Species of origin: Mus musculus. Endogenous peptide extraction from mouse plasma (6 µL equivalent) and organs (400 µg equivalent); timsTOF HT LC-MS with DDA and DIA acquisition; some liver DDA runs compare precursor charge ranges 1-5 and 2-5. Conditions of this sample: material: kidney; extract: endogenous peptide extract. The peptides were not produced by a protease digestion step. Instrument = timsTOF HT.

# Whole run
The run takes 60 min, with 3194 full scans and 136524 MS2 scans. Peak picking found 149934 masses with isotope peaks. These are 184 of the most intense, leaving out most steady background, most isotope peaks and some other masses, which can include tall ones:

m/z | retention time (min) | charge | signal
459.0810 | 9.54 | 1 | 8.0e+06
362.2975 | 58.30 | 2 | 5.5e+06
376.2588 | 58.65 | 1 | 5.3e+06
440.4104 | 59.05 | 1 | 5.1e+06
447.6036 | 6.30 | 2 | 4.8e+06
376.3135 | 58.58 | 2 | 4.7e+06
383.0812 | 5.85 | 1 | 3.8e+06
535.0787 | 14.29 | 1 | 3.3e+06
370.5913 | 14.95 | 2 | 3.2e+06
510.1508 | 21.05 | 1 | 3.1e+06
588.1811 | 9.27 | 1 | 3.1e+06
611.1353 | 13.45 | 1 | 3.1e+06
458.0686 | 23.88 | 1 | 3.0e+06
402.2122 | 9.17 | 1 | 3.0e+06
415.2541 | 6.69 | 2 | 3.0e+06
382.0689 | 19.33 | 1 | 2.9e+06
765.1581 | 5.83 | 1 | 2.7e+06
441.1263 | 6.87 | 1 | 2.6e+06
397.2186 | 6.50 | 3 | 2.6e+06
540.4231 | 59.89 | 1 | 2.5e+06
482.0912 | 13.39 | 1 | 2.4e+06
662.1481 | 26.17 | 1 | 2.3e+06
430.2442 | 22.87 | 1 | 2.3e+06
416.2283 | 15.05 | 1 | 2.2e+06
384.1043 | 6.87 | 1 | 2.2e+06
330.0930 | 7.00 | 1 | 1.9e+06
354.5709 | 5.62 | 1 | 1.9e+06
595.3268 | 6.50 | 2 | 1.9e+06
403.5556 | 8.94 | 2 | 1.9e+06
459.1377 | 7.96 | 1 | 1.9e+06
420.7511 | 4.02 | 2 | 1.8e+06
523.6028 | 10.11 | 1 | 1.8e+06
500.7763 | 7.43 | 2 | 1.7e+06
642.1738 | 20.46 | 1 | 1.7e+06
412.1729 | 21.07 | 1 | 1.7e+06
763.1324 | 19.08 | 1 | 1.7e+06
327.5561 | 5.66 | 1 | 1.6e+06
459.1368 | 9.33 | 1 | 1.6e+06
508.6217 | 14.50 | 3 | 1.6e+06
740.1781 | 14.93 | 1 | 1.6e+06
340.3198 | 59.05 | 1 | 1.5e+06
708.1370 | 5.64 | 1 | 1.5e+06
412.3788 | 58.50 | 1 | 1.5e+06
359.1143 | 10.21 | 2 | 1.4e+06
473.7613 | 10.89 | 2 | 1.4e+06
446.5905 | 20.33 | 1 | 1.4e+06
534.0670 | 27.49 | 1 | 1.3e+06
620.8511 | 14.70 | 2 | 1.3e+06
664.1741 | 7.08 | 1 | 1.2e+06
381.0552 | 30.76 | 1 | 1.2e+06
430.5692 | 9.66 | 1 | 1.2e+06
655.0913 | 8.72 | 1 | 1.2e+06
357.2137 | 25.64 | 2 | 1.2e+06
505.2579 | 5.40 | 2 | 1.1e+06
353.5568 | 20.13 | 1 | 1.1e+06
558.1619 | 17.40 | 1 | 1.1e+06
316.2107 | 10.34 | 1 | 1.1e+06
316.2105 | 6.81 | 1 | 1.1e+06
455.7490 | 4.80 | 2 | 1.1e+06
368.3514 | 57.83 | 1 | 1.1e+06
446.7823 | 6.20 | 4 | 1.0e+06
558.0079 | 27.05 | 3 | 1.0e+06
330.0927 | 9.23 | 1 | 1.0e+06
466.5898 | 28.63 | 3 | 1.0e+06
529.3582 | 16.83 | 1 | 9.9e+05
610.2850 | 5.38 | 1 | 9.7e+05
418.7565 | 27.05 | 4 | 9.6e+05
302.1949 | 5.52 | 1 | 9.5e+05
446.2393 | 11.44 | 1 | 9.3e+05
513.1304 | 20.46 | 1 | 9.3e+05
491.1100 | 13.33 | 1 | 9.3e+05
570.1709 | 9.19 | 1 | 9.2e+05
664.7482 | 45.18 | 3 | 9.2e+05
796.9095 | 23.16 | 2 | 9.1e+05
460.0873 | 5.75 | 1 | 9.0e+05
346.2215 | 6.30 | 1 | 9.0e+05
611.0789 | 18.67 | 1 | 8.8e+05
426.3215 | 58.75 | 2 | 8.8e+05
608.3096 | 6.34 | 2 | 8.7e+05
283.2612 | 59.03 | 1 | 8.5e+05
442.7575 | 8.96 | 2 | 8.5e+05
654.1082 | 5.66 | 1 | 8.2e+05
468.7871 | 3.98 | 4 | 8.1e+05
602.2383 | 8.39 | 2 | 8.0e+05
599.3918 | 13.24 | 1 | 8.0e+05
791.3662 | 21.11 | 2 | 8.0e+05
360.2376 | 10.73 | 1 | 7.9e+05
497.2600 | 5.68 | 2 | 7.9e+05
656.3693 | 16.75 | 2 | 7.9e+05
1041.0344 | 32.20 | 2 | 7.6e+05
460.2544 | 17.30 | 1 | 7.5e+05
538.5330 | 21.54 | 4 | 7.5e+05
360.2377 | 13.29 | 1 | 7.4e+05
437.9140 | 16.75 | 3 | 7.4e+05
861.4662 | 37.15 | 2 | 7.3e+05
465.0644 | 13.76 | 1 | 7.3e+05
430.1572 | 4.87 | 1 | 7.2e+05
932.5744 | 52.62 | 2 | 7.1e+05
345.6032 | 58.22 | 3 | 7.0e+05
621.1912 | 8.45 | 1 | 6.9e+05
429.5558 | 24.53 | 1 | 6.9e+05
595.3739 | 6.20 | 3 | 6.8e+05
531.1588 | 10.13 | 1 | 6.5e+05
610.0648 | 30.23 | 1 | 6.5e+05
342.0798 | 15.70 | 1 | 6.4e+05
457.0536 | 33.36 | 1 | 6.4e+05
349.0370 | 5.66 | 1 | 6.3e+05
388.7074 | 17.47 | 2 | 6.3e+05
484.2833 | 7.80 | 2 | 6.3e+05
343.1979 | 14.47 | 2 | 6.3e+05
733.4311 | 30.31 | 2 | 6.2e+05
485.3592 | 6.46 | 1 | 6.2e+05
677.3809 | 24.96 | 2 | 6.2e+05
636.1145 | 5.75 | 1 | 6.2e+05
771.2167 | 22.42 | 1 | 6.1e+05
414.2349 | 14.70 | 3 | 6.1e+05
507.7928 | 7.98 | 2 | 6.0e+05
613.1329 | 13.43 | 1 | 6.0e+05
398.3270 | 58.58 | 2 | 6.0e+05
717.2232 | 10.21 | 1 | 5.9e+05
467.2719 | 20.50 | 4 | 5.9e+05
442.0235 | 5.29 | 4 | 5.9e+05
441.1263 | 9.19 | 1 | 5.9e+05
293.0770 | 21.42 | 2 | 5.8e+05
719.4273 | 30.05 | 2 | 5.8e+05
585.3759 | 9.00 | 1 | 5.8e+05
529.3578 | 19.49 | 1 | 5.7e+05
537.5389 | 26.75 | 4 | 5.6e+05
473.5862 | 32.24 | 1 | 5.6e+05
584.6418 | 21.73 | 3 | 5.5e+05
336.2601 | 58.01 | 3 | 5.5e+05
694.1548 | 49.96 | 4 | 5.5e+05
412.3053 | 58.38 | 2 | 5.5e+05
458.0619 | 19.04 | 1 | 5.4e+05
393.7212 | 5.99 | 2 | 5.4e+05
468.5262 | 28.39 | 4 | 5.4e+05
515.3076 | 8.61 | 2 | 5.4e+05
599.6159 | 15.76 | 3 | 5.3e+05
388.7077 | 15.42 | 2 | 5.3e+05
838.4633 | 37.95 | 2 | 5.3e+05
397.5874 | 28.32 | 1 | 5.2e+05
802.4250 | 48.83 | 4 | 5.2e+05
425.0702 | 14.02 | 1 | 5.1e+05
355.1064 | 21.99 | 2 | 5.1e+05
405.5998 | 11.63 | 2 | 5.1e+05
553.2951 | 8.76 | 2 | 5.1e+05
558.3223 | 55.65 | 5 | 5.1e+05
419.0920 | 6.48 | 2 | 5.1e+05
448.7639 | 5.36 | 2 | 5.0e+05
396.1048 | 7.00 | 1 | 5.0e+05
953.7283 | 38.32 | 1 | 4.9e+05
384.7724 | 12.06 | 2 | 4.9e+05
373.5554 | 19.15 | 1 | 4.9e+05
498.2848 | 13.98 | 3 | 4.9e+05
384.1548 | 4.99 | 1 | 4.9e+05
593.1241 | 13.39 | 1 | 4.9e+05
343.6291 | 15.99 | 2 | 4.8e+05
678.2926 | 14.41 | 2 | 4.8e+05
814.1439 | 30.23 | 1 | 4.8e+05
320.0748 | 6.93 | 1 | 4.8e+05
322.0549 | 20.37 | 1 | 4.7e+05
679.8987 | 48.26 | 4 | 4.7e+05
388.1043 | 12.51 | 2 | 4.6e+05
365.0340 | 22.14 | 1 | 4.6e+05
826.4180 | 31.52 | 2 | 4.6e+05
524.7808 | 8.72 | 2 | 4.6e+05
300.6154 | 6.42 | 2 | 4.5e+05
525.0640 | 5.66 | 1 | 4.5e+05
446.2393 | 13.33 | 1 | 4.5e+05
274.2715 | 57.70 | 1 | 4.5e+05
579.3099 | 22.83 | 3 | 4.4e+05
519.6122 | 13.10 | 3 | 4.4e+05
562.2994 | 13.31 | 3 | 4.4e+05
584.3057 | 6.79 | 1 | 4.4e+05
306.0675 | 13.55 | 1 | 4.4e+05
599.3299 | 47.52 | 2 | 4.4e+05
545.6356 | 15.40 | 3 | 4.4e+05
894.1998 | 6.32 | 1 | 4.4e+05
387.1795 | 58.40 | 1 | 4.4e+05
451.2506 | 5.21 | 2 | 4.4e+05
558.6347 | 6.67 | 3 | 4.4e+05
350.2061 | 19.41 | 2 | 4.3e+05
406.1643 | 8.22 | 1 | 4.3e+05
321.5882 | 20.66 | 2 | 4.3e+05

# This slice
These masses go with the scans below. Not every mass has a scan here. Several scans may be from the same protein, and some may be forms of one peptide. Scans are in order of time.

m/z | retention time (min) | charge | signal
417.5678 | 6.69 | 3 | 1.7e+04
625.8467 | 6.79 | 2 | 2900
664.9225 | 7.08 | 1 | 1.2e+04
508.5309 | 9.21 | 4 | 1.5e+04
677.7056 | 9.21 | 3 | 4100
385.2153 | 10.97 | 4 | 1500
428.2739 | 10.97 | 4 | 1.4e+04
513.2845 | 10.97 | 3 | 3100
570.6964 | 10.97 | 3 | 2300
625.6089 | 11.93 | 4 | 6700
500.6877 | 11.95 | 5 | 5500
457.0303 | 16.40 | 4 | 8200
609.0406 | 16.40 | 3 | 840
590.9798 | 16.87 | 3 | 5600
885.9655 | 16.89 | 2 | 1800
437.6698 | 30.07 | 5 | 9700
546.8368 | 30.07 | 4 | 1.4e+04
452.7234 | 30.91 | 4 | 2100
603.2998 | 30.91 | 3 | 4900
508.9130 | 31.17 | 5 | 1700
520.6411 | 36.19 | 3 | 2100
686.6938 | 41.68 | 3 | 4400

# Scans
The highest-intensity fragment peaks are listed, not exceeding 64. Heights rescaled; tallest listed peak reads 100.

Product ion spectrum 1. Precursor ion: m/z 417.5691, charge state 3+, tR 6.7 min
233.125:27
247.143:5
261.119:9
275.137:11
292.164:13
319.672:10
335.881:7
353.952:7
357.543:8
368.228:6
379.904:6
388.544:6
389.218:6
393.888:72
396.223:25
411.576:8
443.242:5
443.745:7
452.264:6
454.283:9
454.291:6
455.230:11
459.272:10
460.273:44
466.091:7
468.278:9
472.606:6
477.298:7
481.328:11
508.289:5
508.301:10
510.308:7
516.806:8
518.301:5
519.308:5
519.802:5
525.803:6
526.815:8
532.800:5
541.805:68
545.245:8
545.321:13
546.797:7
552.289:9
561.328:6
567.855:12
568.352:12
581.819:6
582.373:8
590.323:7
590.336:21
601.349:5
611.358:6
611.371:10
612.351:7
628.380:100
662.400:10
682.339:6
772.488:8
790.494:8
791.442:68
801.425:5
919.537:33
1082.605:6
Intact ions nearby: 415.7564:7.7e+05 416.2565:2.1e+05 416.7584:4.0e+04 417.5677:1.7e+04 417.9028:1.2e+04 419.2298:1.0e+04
Match: APYKYPRKVE [99%]
From: Acyl-coenzyme A synthetase ACSM2, mitochondrial (Acsm2, Q8K0L3) (or a close relative)
Ion assignments: [(628.380, "y5"), (791.442, "y6"), (396.223, "y6++"), (919.537, "y7"), (460.273, "y7++"), (1082.605, "y8"), (541.805, "y8++"), (590.336, "y9++"), (393.888, "y9+++"), (611.358, "y5-NH3"), (532.800, "y8-H2O++"), (581.819, "y9-NH3++"), (292.164, "int(YK)"), (389.218, "int(PYK)"), (455.230, "int(YKY)"), (481.328, "int(PRKV)"), (545.321, "int(KYPR)")]

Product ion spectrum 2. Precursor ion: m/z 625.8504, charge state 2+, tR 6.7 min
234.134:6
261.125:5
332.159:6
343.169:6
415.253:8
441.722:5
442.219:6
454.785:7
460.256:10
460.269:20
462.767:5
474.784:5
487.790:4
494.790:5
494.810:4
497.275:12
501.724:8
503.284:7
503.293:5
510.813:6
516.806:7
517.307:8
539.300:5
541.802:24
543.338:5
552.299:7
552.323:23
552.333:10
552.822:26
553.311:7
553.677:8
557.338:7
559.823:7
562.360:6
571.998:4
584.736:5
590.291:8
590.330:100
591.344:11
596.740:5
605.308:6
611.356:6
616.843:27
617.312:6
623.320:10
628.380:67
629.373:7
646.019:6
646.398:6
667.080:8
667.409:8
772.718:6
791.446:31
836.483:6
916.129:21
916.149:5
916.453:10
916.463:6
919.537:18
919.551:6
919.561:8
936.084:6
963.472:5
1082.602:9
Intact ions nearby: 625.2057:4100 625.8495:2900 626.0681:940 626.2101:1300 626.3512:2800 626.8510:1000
Same neutral mass as scan 1, at another charge and at about the same time. Recurring here: scan 1's y5, y6, y7, y7++, y8, y8++ and y9++.
Match: APYKYPRKVE [99%]
From: Acyl-coenzyme A synthetase ACSM2, mitochondrial (Acsm2, Q8K0L3) (or a close relative)
Ion assignments: [(628.380, "y5"), (791.446, "y6"), (919.537, "y7"), (460.269, "y7++"), (1082.602, "y8"), (541.802, "y8++"), (590.330, "y9++"), (332.159, "b3"), (460.256, "b4"), (623.320, "b5"), (552.323, "b9++"), (611.356, "y5-NH3"), (605.308, "b5-H2O"), (616.843, "prec-H2O++"), (261.125, "int(PY)"), (552.822, "b9++ iso1")]

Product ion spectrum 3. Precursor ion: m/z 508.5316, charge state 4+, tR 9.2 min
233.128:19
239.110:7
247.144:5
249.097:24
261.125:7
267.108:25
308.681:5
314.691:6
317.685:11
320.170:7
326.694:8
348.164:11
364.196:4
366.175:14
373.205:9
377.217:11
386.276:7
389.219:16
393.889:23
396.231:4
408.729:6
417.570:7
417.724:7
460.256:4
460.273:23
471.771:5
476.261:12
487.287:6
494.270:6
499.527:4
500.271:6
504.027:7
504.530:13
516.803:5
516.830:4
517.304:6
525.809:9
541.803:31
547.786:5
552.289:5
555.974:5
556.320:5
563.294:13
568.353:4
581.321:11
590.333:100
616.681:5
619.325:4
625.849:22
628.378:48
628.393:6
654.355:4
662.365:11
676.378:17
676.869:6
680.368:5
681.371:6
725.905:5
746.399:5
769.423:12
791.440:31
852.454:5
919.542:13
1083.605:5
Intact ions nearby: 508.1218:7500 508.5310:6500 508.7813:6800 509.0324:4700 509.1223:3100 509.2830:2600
Against scan 2, the neutral mass is about 780.41 Da heavier. The peaks in common include that scan's y5, y6, y7, y7++, y8++ and y9++.
Match: EHVKSVTAPYKYPRKVE [99%]
From: Acyl-coenzyme A synthetase ACSM2, mitochondrial (Acsm2, Q8K0L3)
Ion assignments: [(628.378, "y5"), (314.691, "y5++"), (791.440, "y6"), (396.231, "y6++"), (919.542, "y7"), (460.273, "y7++"), (541.803, "y8++"), (590.333, "y9++"), (393.889, "y9+++"), (625.849, "y10++"), (417.570, "y10+++"), (676.378, "y11++"), (725.905, "y12++"), (769.423, "y13++"), (555.974, "y14+++"), (267.108, "b2"), (366.175, "b3"), (494.270, "b4"), (680.368, "b6"), (852.454, "b8"), (581.321, "y9-H2O++"), (249.097, "b2-H2O"), (348.164, "b3-H2O"), (476.261, "b4-H2O"), (563.294, "b5-H2O"), (662.365, "b6-H2O"), (417.724, "b8-H2O++"), (547.786, "b10-H2O++"), (239.110, "a2"), (504.027, "prec-H2O++++"), (233.128, "int(PY-CO)"), (261.125, "int(PY)"), (389.219, "int(PYK)"), (460.256, "int(APYK)")]

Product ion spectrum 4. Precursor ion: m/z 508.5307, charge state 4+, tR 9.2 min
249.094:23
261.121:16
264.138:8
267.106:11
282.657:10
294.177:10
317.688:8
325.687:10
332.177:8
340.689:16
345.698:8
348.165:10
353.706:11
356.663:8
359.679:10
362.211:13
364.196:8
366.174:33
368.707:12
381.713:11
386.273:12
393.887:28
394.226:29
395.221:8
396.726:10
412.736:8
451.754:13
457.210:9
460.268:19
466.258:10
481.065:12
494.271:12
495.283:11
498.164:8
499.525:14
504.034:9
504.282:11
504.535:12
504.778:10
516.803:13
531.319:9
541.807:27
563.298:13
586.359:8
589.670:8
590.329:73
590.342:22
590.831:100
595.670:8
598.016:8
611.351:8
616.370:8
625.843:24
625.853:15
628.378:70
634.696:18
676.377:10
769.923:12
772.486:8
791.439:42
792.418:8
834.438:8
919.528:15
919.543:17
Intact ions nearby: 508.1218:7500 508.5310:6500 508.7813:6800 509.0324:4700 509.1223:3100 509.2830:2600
The same precursor as scan 3 and at about the same time. Recurring here: that scan's y6, y7, y7++, y8++, y9++, y9+++, y10++ and y11++.
Match: EHVKSVTAPYKYPRKVE [99%]
From: Acyl-coenzyme A synthetase ACSM2, mitochondrial (Acsm2, Q8K0L3)
Ion assignments: [(531.319, "y4"), (628.378, "y5"), (791.439, "y6"), (919.543, "y7"), (460.268, "y7++"), (541.807, "y8++"), (590.329, "y9++"), (393.887, "y9+++"), (625.853, "y10++"), (676.377, "y11++"), (634.696, "y16+++"), (267.106, "b2"), (366.174, "b3"), (494.271, "b4"), (340.689, "b6++"), (595.670, "b15+++"), (611.351, "y5-NH3"), (451.754, "y7-NH3++"), (249.094, "b2-H2O"), (348.165, "b3-H2O"), (563.298, "b5-H2O"), (332.177, "b6-NH3++"), (834.438, "b8-H2O"), (466.258, "b9-H2O++"), (504.034, "prec-H2O++++"), (504.282, "prec-NH3++++"), (261.121, "int(PY)"), (504.535, "prec-NH3++++ iso1"), (590.831, "y9++ iso1")]

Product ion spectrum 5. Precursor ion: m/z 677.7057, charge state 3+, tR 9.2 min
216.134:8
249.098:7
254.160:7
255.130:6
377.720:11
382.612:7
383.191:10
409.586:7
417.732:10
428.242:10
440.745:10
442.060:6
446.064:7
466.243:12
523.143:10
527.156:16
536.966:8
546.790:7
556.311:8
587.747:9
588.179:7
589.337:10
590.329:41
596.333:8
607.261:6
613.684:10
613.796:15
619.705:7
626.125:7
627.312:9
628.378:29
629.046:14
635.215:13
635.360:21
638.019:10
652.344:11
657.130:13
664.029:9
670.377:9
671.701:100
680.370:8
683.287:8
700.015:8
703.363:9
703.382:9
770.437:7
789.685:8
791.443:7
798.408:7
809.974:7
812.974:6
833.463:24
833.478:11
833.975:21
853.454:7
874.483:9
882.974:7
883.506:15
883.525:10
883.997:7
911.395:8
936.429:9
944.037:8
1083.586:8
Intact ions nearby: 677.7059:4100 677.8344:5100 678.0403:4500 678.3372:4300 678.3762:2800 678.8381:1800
Same neutral mass as scan 4, at another charge and at about the same time. The peaks in common include that scan's y5, y6 and y9++.
Match: EHVKSVTAPYKYPRKVE [90%]
From: Acyl-coenzyme A synthetase ACSM2, mitochondrial (Acsm2, Q8K0L3)
Ion assignments: [(628.378, "y5"), (791.443, "y6"), (590.329, "y9++"), (833.463, "y14++"), (680.370, "b6"), (874.483, "y15-NH3++"), (249.098, "b2-H2O"), (417.732, "b8-H2O++"), (883.997, "b15-H2O++"), (671.701, "prec-H2O+++")]

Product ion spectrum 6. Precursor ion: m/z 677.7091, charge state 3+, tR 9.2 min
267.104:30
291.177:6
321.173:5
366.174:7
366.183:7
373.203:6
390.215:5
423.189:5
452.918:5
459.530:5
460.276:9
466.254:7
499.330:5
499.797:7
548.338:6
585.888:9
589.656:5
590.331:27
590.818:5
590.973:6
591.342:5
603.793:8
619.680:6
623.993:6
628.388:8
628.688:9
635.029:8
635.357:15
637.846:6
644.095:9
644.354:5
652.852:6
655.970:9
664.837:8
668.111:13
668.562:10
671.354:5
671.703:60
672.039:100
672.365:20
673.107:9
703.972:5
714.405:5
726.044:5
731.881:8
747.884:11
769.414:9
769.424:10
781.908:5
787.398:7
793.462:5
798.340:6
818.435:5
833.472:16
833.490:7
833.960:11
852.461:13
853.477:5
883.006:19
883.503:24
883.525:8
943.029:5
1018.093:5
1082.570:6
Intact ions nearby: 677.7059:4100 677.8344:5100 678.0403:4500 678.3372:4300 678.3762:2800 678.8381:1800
Same neutral mass as scan 3, in a different charge state and at about the same time. Recurring here: scan 3's b3, b8, y7++, y9++ and y13++.
Match: EHVKSVTAPYKYPRKVE [90%]
From: Acyl-coenzyme A synthetase ACSM2, mitochondrial (Acsm2, Q8K0L3)
Ion assignments: [(460.276, "y7++"), (590.331, "y9++"), (769.424, "y13++"), (833.472, "y14++"), (883.006, "y15++"), (366.174, "b3"), (852.461, "b8"), (943.029, "y16-NH3++"), (466.254, "b9-H2O++"), (671.703, "prec-H2O+++"), (672.039, "prec-NH3+++"), (883.503, "y15++ iso1")]

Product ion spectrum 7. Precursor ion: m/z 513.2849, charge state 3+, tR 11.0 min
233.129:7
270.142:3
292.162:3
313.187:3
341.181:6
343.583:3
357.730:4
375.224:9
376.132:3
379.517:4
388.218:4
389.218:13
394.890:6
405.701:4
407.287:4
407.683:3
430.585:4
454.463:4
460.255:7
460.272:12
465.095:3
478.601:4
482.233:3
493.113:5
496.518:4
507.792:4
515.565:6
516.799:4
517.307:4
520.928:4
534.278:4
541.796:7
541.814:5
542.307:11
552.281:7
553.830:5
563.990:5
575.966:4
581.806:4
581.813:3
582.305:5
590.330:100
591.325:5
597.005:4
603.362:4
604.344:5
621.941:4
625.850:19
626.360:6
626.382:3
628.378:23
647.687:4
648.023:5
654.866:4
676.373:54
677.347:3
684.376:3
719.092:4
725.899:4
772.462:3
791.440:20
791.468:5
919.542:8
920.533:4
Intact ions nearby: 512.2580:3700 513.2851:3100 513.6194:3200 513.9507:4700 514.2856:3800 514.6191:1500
Relative to scan 2, this peptide measures about 287.15 Da heavier. Recurring here: that scan's y5, y6, y7, y7++ and y9++.
Match: SVTAPYKYPRKVE [99%]
From: Acyl-coenzyme A synthetase ACSM2, mitochondrial (Acsm2, Q8K0L3) (or a close relative)
Ion assignments: [(375.224, "y3"), (628.378, "y5"), (791.440, "y6"), (919.542, "y7"), (460.272, "y7++"), (590.330, "y9++"), (625.850, "y10++"), (676.373, "y11++"), (725.899, "y12++"), (581.813, "y9-NH3++"), (270.142, "b3-H2O"), (341.181, "b4-H2O"), (389.218, "int(PYK)"), (460.255, "int(APYK)"), (552.281, "int(PYKY)")]

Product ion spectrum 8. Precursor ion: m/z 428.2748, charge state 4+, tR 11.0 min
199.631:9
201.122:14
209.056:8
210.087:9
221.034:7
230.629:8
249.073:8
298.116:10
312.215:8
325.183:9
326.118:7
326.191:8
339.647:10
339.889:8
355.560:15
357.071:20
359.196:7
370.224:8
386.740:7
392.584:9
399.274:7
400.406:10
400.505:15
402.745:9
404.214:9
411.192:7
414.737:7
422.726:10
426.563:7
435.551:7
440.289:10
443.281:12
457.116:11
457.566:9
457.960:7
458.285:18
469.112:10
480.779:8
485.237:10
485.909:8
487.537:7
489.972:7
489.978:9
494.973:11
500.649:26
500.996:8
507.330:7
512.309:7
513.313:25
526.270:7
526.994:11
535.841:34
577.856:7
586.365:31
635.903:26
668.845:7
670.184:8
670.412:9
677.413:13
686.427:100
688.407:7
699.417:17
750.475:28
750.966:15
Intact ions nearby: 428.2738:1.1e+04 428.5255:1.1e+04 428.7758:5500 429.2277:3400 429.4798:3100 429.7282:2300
Match: LPKTVTGKIERAKLR [99%]
From: Acyl-coenzyme A synthetase ACSM2, mitochondrial (Acsm2, Q8K0L3)
Ion assignments: [(386.740, "y6++"), (443.281, "y7++"), (507.330, "y8++"), (535.841, "y9++"), (586.365, "y10++"), (635.903, "y11++"), (686.427, "y12++"), (457.960, "y12+++"), (750.475, "y13++"), (500.649, "y13+++"), (440.289, "b4"), (399.274, "y3-NH3"), (577.856, "y10-NH3++"), (677.413, "y12-H2O++")]

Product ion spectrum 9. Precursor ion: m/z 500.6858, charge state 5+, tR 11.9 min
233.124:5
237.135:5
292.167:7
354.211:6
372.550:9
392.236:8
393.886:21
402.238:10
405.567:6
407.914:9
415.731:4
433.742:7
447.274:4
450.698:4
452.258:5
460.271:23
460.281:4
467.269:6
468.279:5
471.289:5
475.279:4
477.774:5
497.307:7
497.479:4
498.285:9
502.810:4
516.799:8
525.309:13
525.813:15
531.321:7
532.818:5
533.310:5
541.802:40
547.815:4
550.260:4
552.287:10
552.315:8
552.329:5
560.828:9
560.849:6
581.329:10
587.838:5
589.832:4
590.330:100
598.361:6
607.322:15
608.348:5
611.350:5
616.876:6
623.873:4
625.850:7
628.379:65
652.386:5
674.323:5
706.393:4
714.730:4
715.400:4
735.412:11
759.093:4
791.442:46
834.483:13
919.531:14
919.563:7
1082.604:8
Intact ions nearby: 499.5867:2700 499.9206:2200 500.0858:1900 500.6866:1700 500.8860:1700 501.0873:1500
Against scan 3, the neutral mass is about 468.30 Da heavier. Recurring here: scan 3's y5, y6, y7, y7++, y8++, y9++, y9+++ and y10++. Moved by the same mass: scan 3's b2 to 735.412 (b6 here), b3 to 834.483 (b7 here).
Match: KVLQEHVKSVTAPYKYPRKVE [99%]
From: Acyl-coenzyme A synthetase ACSM2, mitochondrial (Acsm2, Q8K0L3)
Ion assignments: [(531.321, "y4"), (628.379, "y5"), (791.442, "y6"), (919.531, "y7"), (460.271, "y7++"), (1082.604, "y8"), (541.802, "y8++"), (590.330, "y9++"), (393.886, "y9+++"), (625.850, "y10++"), (598.361, "b5"), (735.412, "b6"), (834.483, "b7"), (525.309, "b9++"), (611.350, "y5-NH3"), (581.329, "b5-NH3"), (516.799, "b9-NH3++"), (237.135, "int(HV)"), (292.167, "int(YK)"), (452.258, "int(HVKS)"), (525.813, "b9++ iso1")]

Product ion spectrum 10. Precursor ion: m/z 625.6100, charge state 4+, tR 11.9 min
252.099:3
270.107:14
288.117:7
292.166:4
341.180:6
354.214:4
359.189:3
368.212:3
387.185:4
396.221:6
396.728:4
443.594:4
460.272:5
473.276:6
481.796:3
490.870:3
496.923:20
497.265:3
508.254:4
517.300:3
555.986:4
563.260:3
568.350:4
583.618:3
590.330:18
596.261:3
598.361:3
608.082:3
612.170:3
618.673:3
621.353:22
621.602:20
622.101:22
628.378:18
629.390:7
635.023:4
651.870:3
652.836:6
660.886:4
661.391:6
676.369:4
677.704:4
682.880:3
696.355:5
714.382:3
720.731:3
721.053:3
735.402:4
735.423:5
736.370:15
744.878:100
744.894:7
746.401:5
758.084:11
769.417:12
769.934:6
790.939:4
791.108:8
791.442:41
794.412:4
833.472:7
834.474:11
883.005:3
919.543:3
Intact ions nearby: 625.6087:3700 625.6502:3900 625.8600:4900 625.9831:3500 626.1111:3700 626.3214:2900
Same neutral mass as scan 9, at another charge and at about the same time. Recurring here: scan 9's b5, b6, b7, y5, y6, y7, y7++ and y9++.
Match: KVLQEHVKSVTAPYKYPRKVE [99%]
From: Acyl-coenzyme A synthetase ACSM2, mitochondrial (Acsm2, Q8K0L3)
Ion assignments: [(628.378, "y5"), (791.442, "y6"), (396.221, "y6++"), (919.543, "y7"), (460.272, "y7++"), (590.330, "y9++"), (676.369, "y11++"), (769.417, "y13++"), (833.472, "y14++"), (555.986, "y14+++"), (883.005, "y15++"), (677.704, "y17+++"), (758.084, "y19+++"), (791.108, "y20+++"), (598.361, "b5"), (735.423, "b6"), (368.212, "b6++"), (834.474, "b7"), (481.796, "b8++"), (660.886, "b12++"), (473.276, "b13+++"), (790.939, "b14++"), (651.870, "b12-H2O++"), (621.353, "prec-NH3++++"), (508.254, "int(LQEH)"), (621.602, "prec-NH3++++ iso1"), (661.391, "b12++ iso1")]

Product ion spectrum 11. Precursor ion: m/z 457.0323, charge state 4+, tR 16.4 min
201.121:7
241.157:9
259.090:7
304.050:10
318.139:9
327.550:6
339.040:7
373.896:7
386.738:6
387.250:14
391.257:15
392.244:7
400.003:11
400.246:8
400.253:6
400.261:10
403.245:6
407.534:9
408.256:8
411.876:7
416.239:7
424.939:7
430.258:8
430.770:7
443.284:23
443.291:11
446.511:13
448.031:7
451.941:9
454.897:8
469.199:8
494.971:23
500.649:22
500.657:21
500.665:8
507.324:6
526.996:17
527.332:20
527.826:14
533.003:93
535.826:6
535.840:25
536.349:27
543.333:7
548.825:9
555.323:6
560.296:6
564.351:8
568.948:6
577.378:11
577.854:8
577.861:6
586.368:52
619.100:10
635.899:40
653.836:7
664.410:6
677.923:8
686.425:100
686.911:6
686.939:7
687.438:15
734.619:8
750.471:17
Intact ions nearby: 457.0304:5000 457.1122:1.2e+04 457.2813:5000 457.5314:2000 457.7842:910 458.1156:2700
Against scan 8, the neutral mass is about 115.03 Da heavier. Recurring here: scan 8's y7++, y8++, y9++, y10++, y11++, y12++, y13++ and y13+++. Moved by the same mass: scan 8's b4 to 555.323 (b5 here).
Match: DLPKTVTGKIERAKLR [99%]
From: Acyl-coenzyme A synthetase ACSM2, mitochondrial (Acsm2, Q8K0L3)
Ion assignments: [(386.738, "y6++"), (443.284, "y7++"), (507.324, "y8++"), (535.840, "y9++"), (586.368, "y10++"), (635.899, "y11++"), (686.425, "y12++"), (750.471, "y13++"), (500.649, "y13+++"), (533.003, "y14+++"), (400.003, "y14++++"), (555.323, "b5"), (527.332, "y9-NH3++"), (577.854, "y10-NH3++"), (677.923, "y12-NH3++"), (201.121, "a2"), (400.253, "int(TGKI)")]

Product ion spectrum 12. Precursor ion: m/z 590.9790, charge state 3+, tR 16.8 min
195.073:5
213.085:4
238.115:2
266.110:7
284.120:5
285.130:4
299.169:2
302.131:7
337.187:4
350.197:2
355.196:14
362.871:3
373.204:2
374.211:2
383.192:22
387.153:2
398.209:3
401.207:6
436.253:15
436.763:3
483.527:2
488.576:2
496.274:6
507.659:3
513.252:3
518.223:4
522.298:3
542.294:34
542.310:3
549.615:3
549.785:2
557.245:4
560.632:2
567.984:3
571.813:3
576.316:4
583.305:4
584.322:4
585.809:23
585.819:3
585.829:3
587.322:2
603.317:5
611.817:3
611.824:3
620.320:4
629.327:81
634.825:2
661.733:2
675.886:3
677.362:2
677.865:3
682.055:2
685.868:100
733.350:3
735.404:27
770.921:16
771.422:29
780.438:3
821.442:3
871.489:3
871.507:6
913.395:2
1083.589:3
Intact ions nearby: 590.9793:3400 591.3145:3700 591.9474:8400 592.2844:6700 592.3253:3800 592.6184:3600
Match: ETAVISSPDPSRGEVVK [99%]
From: Acyl-coenzyme A synthetase ACSM2, mitochondrial (Acsm2, Q8K0L3)
Ion assignments: [(871.507, "y8"), (436.253, "y8++"), (1083.589, "y10"), (542.294, "y10++"), (585.809, "y11++"), (629.327, "y12++"), (685.868, "y13++"), (735.404, "y14++"), (770.921, "y15++"), (821.442, "y16++"), (302.131, "b3"), (401.207, "b4"), (620.320, "y12-H2O++"), (677.362, "y13-NH3++"), (213.085, "b2-H2O"), (284.120, "b3-H2O"), (383.192, "b4-H2O"), (496.274, "b5-H2O"), (583.305, "b6-H2O"), (611.817, "b12-H2O++"), (387.153, "int(SSPD)"), (677.865, "y13-NH3++ iso1"), (771.422, "y15++ iso1")]

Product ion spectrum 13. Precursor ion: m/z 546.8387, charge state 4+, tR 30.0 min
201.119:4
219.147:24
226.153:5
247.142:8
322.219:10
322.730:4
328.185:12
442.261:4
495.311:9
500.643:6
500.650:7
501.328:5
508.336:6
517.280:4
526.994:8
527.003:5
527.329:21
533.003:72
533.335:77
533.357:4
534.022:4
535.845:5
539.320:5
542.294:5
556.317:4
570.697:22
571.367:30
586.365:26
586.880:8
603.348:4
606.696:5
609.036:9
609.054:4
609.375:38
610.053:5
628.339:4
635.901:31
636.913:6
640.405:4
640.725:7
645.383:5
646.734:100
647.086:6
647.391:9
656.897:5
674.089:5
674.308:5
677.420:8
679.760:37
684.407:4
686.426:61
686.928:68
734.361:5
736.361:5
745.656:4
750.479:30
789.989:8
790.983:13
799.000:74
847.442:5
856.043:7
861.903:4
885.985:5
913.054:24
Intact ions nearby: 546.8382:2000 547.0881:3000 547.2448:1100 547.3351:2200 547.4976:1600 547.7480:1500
Compared with scan 11, this peptide measures about 359.23 Da heavier. Shared peaks include that scan's y9++, y10++, y11++, y12++, y13++, y13+++ and y14+++.
Match: FVLDLPKTVTGKIERAKLR [99%]
From: Acyl-coenzyme A synthetase ACSM2, mitochondrial (Acsm2, Q8K0L3)
Ion assignments: [(322.219, "y5++"), (535.845, "y9++"), (586.365, "y10++"), (635.901, "y11++"), (686.426, "y12++"), (750.479, "y13++"), (500.650, "y13+++"), (799.000, "y14++"), (533.003, "y14+++"), (570.697, "y15+++"), (913.054, "y16++"), (609.036, "y16+++"), (646.734, "y17+++"), (679.760, "y18+++"), (247.142, "b2"), (527.329, "y9-NH3++"), (677.420, "y12-H2O++"), (789.989, "y14-H2O++"), (219.147, "a2"), (226.153, "int(PK)"), (328.185, "int(VLD)"), (533.335, "y14+++ iso1"), (686.928, "y12++ iso1")]

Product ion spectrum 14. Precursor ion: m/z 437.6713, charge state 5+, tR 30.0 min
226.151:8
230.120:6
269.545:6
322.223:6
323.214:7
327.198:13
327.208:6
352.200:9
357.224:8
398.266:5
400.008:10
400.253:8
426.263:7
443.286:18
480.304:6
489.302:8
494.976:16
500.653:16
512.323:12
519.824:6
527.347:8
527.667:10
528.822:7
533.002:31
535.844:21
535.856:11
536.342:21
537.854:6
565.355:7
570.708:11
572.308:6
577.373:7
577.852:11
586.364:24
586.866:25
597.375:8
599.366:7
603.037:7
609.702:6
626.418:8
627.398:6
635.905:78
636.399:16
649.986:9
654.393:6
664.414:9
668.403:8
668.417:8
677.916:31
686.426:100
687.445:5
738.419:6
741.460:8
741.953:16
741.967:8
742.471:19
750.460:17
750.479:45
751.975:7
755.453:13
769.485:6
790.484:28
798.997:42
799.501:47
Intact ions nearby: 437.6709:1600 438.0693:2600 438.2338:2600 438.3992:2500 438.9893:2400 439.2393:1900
The same neutral mass as scan 13, in a different charge state and at about the same time. Shared peaks include scan 13's y10++, y11++, y12++, y13++, y13+++, y14++, y14+++ and y15+++.
Match: FVLDLPKTVTGKIERAKLR [99%]
From: Acyl-coenzyme A synthetase ACSM2, mitochondrial (Acsm2, Q8K0L3)
Ion assignments: [(322.223, "y5++"), (443.286, "y7++"), (535.844, "y9++"), (586.364, "y10++"), (635.905, "y11++"), (686.426, "y12++"), (750.479, "y13++"), (500.653, "y13+++"), (798.997, "y14++"), (533.002, "y14+++"), (570.708, "y15+++"), (626.418, "y5-NH3"), (755.453, "y6-NH3"), (577.373, "y10-H2O++"), (577.852, "y10-NH3++"), (627.398, "y11-NH3++"), (677.916, "y12-NH3++"), (741.460, "y13-H2O++"), (741.953, "y13-NH3++"), (790.484, "y14-NH3++"), (400.253, "int(TGKI)"), (536.342, "y9++ iso1"), (586.866, "y10++ iso1"), (741.967, "y13-H2O++ iso1"), (799.501, "y14++ iso1")]

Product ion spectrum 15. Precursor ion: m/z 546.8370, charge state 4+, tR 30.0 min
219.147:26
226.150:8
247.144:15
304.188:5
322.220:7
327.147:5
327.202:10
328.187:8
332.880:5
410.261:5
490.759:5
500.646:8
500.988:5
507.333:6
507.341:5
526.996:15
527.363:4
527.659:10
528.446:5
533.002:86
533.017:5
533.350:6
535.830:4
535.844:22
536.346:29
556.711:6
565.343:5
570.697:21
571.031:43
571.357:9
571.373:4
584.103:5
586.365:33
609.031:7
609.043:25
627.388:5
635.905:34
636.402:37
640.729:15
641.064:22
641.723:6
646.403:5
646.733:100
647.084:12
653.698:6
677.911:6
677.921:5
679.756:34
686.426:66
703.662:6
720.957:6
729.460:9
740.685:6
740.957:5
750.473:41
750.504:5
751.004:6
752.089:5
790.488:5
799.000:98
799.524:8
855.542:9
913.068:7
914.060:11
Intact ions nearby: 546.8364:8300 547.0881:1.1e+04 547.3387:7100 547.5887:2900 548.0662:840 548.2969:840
Same neutral mass as scan 14, at another charge and at about the same time. The peaks in common include scan 14's y10++, y11++, y12++, y13++, y13+++, y14++, y14+++ and y15+++.
Match: FVLDLPKTVTGKIERAKLR [99%]
From: Acyl-coenzyme A synthetase ACSM2, mitochondrial (Acsm2, Q8K0L3)
Ion assignments: [(322.220, "y5++"), (507.333, "y8++"), (535.844, "y9++"), (586.365, "y10++"), (635.905, "y11++"), (686.426, "y12++"), (750.473, "y13++"), (500.646, "y13+++"), (799.000, "y14++"), (533.002, "y14+++"), (855.542, "y15++"), (570.697, "y15+++"), (609.043, "y16+++"), (646.733, "y17+++"), (679.756, "y18+++"), (247.144, "b2"), (627.388, "y11-NH3++"), (677.911, "y12-NH3++"), (790.488, "y14-NH3++"), (219.147, "a2"), (327.202, "int(PKT)"), (328.187, "int(VLD)"), (536.346, "y9++ iso1"), (636.402, "y11++ iso1")]

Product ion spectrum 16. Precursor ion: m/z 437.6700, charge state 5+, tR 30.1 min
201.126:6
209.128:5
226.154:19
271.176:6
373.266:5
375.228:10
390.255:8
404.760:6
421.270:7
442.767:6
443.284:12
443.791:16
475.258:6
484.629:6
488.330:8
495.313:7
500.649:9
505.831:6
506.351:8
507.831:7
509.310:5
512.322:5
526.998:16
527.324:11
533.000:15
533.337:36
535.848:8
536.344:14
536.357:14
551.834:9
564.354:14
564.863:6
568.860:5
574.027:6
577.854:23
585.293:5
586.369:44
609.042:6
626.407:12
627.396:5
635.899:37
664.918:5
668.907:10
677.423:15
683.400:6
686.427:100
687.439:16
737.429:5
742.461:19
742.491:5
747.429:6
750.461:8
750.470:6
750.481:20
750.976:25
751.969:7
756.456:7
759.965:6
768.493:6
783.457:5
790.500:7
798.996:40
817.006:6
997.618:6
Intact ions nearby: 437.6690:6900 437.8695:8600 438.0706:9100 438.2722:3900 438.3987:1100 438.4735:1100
Same neutral mass as scan 15, at another charge and at about the same time. Recurring here: scan 15's y10++, y11++, y12++, y13++, y13+++, y14++, y14+++ and y16+++.
Match: FVLDLPKTVTGKIERAKLR [99%]
From: Acyl-coenzyme A synthetase ACSM2, mitochondrial (Acsm2, Q8K0L3)
Ion assignments: [(443.284, "y7++"), (586.369, "y10++"), (635.899, "y11++"), (686.427, "y12++"), (750.470, "y13++"), (500.649, "y13+++"), (798.996, "y14++"), (533.000, "y14+++"), (609.042, "y16+++"), (475.258, "b4"), (271.176, "y2-NH3"), (626.407, "y5-NH3"), (527.324, "y9-NH3++"), (577.854, "y10-NH3++"), (677.423, "y12-H2O++"), (226.154, "int(PK)")]

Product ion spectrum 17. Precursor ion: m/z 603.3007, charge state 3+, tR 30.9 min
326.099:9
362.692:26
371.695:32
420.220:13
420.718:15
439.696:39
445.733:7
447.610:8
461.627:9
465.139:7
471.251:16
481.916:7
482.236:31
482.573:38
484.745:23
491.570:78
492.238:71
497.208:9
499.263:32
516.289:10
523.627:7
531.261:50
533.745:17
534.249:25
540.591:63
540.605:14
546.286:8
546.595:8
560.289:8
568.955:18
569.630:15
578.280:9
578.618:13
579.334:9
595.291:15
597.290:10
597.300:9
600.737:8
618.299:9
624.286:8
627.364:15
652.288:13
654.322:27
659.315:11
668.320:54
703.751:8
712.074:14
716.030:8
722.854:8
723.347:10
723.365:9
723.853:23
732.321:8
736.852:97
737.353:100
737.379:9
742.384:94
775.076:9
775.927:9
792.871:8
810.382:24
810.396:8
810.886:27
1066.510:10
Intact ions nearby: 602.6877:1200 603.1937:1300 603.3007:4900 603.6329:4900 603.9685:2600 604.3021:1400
Match: GDRGIKDPEGYFHFIG [99%]
From: Acyl-coenzyme A synthetase ACSM2, mitochondrial (Acsm2, Q8K0L3)
Ion assignments: [(1066.510, "y9"), (533.745, "y9++"), (499.263, "b5"), (627.364, "b6"), (742.384, "b7"), (371.695, "b7++"), (420.220, "b8++"), (484.745, "b9++"), (668.320, "b12++"), (736.852, "b13++"), (810.382, "b14++"), (482.236, "b5-NH3"), (362.692, "b7-H2O++"), (659.315, "b12-H2O++"), (597.290, "prec-H2O+++"), (737.353, "b13++ iso1"), (810.886, "b14++ iso1")]

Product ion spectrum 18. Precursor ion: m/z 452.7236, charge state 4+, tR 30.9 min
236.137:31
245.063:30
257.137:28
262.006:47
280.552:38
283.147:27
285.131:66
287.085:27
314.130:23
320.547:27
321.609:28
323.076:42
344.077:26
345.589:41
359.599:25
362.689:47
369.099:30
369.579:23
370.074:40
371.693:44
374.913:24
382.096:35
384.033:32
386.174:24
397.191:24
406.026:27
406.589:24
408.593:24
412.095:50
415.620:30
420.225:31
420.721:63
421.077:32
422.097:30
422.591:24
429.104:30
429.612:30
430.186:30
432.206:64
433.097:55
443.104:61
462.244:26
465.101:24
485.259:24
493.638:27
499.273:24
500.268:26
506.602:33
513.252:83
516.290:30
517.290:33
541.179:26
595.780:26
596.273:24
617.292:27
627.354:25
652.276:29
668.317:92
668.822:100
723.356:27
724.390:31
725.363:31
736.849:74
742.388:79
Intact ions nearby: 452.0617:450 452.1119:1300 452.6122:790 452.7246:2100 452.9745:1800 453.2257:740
Same neutral mass as scan 17, in a different charge state and at about the same time. The peaks in common include scan 17's b6, b7, b7++, b8++, b12++ and b13++.
Match: GDRGIKDPEGYFHFIG [90%]
From: Acyl-coenzyme A synthetase ACSM2, mitochondrial (Acsm2, Q8K0L3)
Ion assignments: [(386.174, "b4"), (627.354, "b6"), (742.388, "b7"), (371.693, "b7++"), (420.225, "b8++"), (513.252, "b10++"), (668.317, "b12++"), (736.849, "b13++"), (725.363, "b7-NH3"), (362.689, "b7-H2O++"), (668.822, "b12++ iso1")]

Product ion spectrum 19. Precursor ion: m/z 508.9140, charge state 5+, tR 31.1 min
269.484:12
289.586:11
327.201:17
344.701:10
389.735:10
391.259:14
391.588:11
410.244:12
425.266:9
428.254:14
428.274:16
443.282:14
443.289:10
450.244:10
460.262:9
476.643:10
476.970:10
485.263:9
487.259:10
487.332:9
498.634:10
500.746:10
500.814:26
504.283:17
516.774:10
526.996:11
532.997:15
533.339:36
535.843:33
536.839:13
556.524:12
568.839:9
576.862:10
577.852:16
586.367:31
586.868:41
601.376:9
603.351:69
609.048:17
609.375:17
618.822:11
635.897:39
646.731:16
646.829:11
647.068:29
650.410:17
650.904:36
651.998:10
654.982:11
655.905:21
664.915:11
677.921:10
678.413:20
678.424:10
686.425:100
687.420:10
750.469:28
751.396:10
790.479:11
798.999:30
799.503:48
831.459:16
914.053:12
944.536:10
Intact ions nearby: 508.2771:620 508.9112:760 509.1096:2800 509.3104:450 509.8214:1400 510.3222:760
Compared with scan 13, this peptide measures about 356.21 Da heavier. The peaks in common include scan 13's y10++, y11++, y12++, y13++, y14++, y14+++, y16+++ and y17+++. Moved by the same mass: that scan's b2 to 603.351 (b5 here).
Match: KVEFVLDLPKTVTGKIERAKLR [99%]
From: Acyl-coenzyme A synthetase ACSM2, mitochondrial (Acsm2, Q8K0L3)
Ion assignments: [(487.332, "y4"), (443.282, "y7++"), (535.843, "y9++"), (586.367, "y10++"), (635.897, "y11++"), (686.425, "y12++"), (750.469, "y13++"), (798.999, "y14++"), (532.997, "y14+++"), (609.048, "y16+++"), (646.731, "y17+++"), (504.283, "b4"), (603.351, "b5"), (831.459, "b7"), (944.536, "b8"), (577.852, "y10-NH3++"), (677.921, "y12-NH3++"), (790.479, "y14-NH3++"), (487.259, "b4-NH3"), (327.201, "int(PKT)"), (586.868, "y10++ iso1"), (647.068, "y17+++ iso1"), (678.424, "y12-NH3++ iso1"), (799.503, "y14++ iso1")]

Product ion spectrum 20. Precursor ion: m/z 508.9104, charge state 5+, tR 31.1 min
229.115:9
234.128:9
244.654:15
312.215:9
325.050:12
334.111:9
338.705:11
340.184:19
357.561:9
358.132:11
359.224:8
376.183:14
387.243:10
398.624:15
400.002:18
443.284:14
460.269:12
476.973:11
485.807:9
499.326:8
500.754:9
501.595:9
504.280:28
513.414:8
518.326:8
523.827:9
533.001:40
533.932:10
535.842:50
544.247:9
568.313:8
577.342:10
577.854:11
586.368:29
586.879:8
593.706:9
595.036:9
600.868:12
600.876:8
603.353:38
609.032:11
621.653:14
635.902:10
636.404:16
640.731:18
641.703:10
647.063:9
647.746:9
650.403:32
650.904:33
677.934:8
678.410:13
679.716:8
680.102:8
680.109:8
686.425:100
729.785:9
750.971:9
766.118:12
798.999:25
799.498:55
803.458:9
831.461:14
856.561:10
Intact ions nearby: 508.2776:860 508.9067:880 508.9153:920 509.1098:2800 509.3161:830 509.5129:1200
The same precursor as scan 19 and at about the same time. The peaks in common include that scan's b7, y7++, y9++, y10++, y11++, y12++, y14++ and y14+++.
Match: KVEFVLDLPKTVTGKIERAKLR [90%]
From: Acyl-coenzyme A synthetase ACSM2, mitochondrial (Acsm2, Q8K0L3)
Ion assignments: [(443.284, "y7++"), (535.842, "y9++"), (357.561, "y9+++"), (586.368, "y10++"), (635.902, "y11++"), (686.425, "y12++"), (798.999, "y14++"), (533.001, "y14+++"), (609.032, "y16+++"), (504.280, "b4"), (603.353, "b5"), (831.461, "b7"), (577.854, "y10-NH3++"), (340.184, "b3-NH3"), (376.183, "int(VEF)"), (636.404, "y11++ iso1")]

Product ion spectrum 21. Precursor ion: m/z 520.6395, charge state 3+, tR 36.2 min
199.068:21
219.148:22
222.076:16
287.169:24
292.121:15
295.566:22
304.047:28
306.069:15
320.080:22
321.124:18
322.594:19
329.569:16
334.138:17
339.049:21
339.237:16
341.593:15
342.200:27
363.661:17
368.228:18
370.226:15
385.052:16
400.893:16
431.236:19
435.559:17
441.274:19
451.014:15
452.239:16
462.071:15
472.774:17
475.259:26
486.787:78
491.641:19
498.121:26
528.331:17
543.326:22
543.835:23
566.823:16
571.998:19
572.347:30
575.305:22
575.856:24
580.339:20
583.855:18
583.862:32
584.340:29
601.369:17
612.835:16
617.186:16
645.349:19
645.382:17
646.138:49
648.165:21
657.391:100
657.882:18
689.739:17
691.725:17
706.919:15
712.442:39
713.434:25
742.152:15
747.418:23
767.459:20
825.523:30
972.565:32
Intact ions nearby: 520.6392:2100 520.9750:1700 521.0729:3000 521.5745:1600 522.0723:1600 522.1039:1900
Match: FVLDLPKTVTGKIE [80%]
From: Acyl-coenzyme A synthetase ACSM2, mitochondrial (Acsm2, Q8K0L3), if the peptide is right
Ion assignments: [(747.418, "y7"), (972.565, "y9"), (486.787, "y9++"), (543.326, "y10++"), (657.391, "y12++"), (475.259, "b4"), (706.919, "b13++"), (219.148, "a2"), (287.169, "int(TGK)"), (339.237, "int(LPK)"), (342.200, "int(LDL)"), (584.340, "int(PKTVTG)")]

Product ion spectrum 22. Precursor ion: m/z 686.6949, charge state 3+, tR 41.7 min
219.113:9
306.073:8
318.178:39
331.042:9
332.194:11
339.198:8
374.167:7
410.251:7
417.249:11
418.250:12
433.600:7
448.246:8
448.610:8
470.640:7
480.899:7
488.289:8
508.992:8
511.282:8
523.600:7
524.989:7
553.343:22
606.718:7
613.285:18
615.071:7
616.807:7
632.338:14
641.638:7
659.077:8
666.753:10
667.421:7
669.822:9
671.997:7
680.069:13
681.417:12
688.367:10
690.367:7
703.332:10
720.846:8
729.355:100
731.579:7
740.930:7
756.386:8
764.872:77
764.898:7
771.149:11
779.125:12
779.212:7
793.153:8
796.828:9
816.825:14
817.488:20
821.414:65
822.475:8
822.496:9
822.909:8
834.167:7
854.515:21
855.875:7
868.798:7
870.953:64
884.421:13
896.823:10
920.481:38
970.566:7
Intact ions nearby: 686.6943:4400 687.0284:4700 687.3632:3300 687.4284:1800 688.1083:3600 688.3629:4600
Match: AFVVLAPEFLSHDRDQLT [90%]
From: Acyl-coenzyme A synthetase ACSM2, mitochondrial (Acsm2, Q8K0L3)
Ion assignments: [(632.338, "y5"), (884.421, "y7"), (729.355, "y12++"), (764.872, "y13++"), (821.414, "y14++"), (870.953, "y15++"), (920.481, "y16++"), (219.113, "b2"), (318.178, "b3"), (417.249, "b4"), (720.846, "y12-NH3++")]

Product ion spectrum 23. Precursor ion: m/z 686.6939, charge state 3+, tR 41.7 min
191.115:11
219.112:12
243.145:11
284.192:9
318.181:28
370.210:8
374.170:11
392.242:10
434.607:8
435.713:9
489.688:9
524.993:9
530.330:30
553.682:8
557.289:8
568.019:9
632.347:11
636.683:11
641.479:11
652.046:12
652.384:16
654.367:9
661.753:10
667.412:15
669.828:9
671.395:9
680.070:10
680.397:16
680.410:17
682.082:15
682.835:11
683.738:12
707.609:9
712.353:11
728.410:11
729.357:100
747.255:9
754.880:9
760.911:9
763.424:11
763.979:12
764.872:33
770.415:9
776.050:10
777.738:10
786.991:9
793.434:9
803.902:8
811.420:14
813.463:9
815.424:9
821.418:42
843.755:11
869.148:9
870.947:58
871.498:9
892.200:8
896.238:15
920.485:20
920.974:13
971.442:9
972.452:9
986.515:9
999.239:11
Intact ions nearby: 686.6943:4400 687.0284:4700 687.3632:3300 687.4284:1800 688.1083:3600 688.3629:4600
Same precursor as scan 22 and at about the same time. The peaks in common include that scan's b2, b3, y5, y12++, y13++, y14++, y15++ and y16++.
Match: AFVVLAPEFLSHDRDQLT [90%]
From: Acyl-coenzyme A synthetase ACSM2, mitochondrial (Acsm2, Q8K0L3)
Ion assignments: [(632.347, "y5"), (971.442, "y8"), (729.357, "y12++"), (764.872, "y13++"), (821.418, "y14++"), (870.947, "y15++"), (920.485, "y16++"), (219.112, "b2"), (318.181, "b3"), (530.330, "b5"), (680.410, "b7-H2O"), (191.115, "a2"), (374.170, "int(PEF)"), (972.452, "y8 iso1")]

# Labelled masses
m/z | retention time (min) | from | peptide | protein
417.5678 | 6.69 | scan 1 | APYKYPRKVE | Acsm2 (or a close relative)
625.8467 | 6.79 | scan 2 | APYKYPRKVE | Acsm2 (or a close relative)
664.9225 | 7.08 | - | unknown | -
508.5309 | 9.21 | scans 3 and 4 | EHVKSVTAPYKYPRKVE | Acsm2
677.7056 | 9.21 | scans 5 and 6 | EHVKSVTAPYKYPRKVE | Acsm2
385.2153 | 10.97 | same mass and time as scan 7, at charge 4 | SVTAPYKYPRKVE | Acsm2 (or a close relative)
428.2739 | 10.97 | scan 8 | LPKTVTGKIERAKLR | Acsm2
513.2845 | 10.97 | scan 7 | SVTAPYKYPRKVE | Acsm2 (or a close relative)
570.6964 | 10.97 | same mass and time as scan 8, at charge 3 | LPKTVTGKIERAKLR | Acsm2
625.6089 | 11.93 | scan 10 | KVLQEHVKSVTAPYKYPRKVE | Acsm2
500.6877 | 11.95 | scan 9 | KVLQEHVKSVTAPYKYPRKVE | Acsm2
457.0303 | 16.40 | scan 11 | DLPKTVTGKIERAKLR | Acsm2
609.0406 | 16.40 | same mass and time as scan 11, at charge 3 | DLPKTVTGKIERAKLR | Acsm2
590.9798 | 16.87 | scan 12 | ETAVISSPDPSRGEVVK | Acsm2
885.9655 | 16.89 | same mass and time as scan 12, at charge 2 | ETAVISSPDPSRGEVVK | Acsm2
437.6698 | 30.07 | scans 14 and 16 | FVLDLPKTVTGKIERAKLR | Acsm2
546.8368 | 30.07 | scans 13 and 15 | FVLDLPKTVTGKIERAKLR | Acsm2
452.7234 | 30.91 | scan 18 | GDRGIKDPEGYFHFIG | Acsm2
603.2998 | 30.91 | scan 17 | GDRGIKDPEGYFHFIG | Acsm2
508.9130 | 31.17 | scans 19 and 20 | KVEFVLDLPKTVTGKIERAKLR | Acsm2
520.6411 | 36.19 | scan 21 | FVLDLPKTVTGKIE (uncertain) | Acsm2, if the peptide is right
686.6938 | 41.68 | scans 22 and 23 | AFVVLAPEFLSHDRDQLT | Acsm2

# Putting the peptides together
- Scans 1, 2, 3, 4, 5, 6, 7, 8, 9, 10, 11, 12, 13, 14, 15, 16, 17, 18, 19, 20, 22 and 23: 11 peptides of Acyl-coenzyme A synthetase ACSM2, mitochondrial (Acsm2, Q8K0L3). These scans cover residues 446-461 and 491-565 of its 575 residues. 2 of the peptides could also come from a close relative. Scan 21 may belong here too.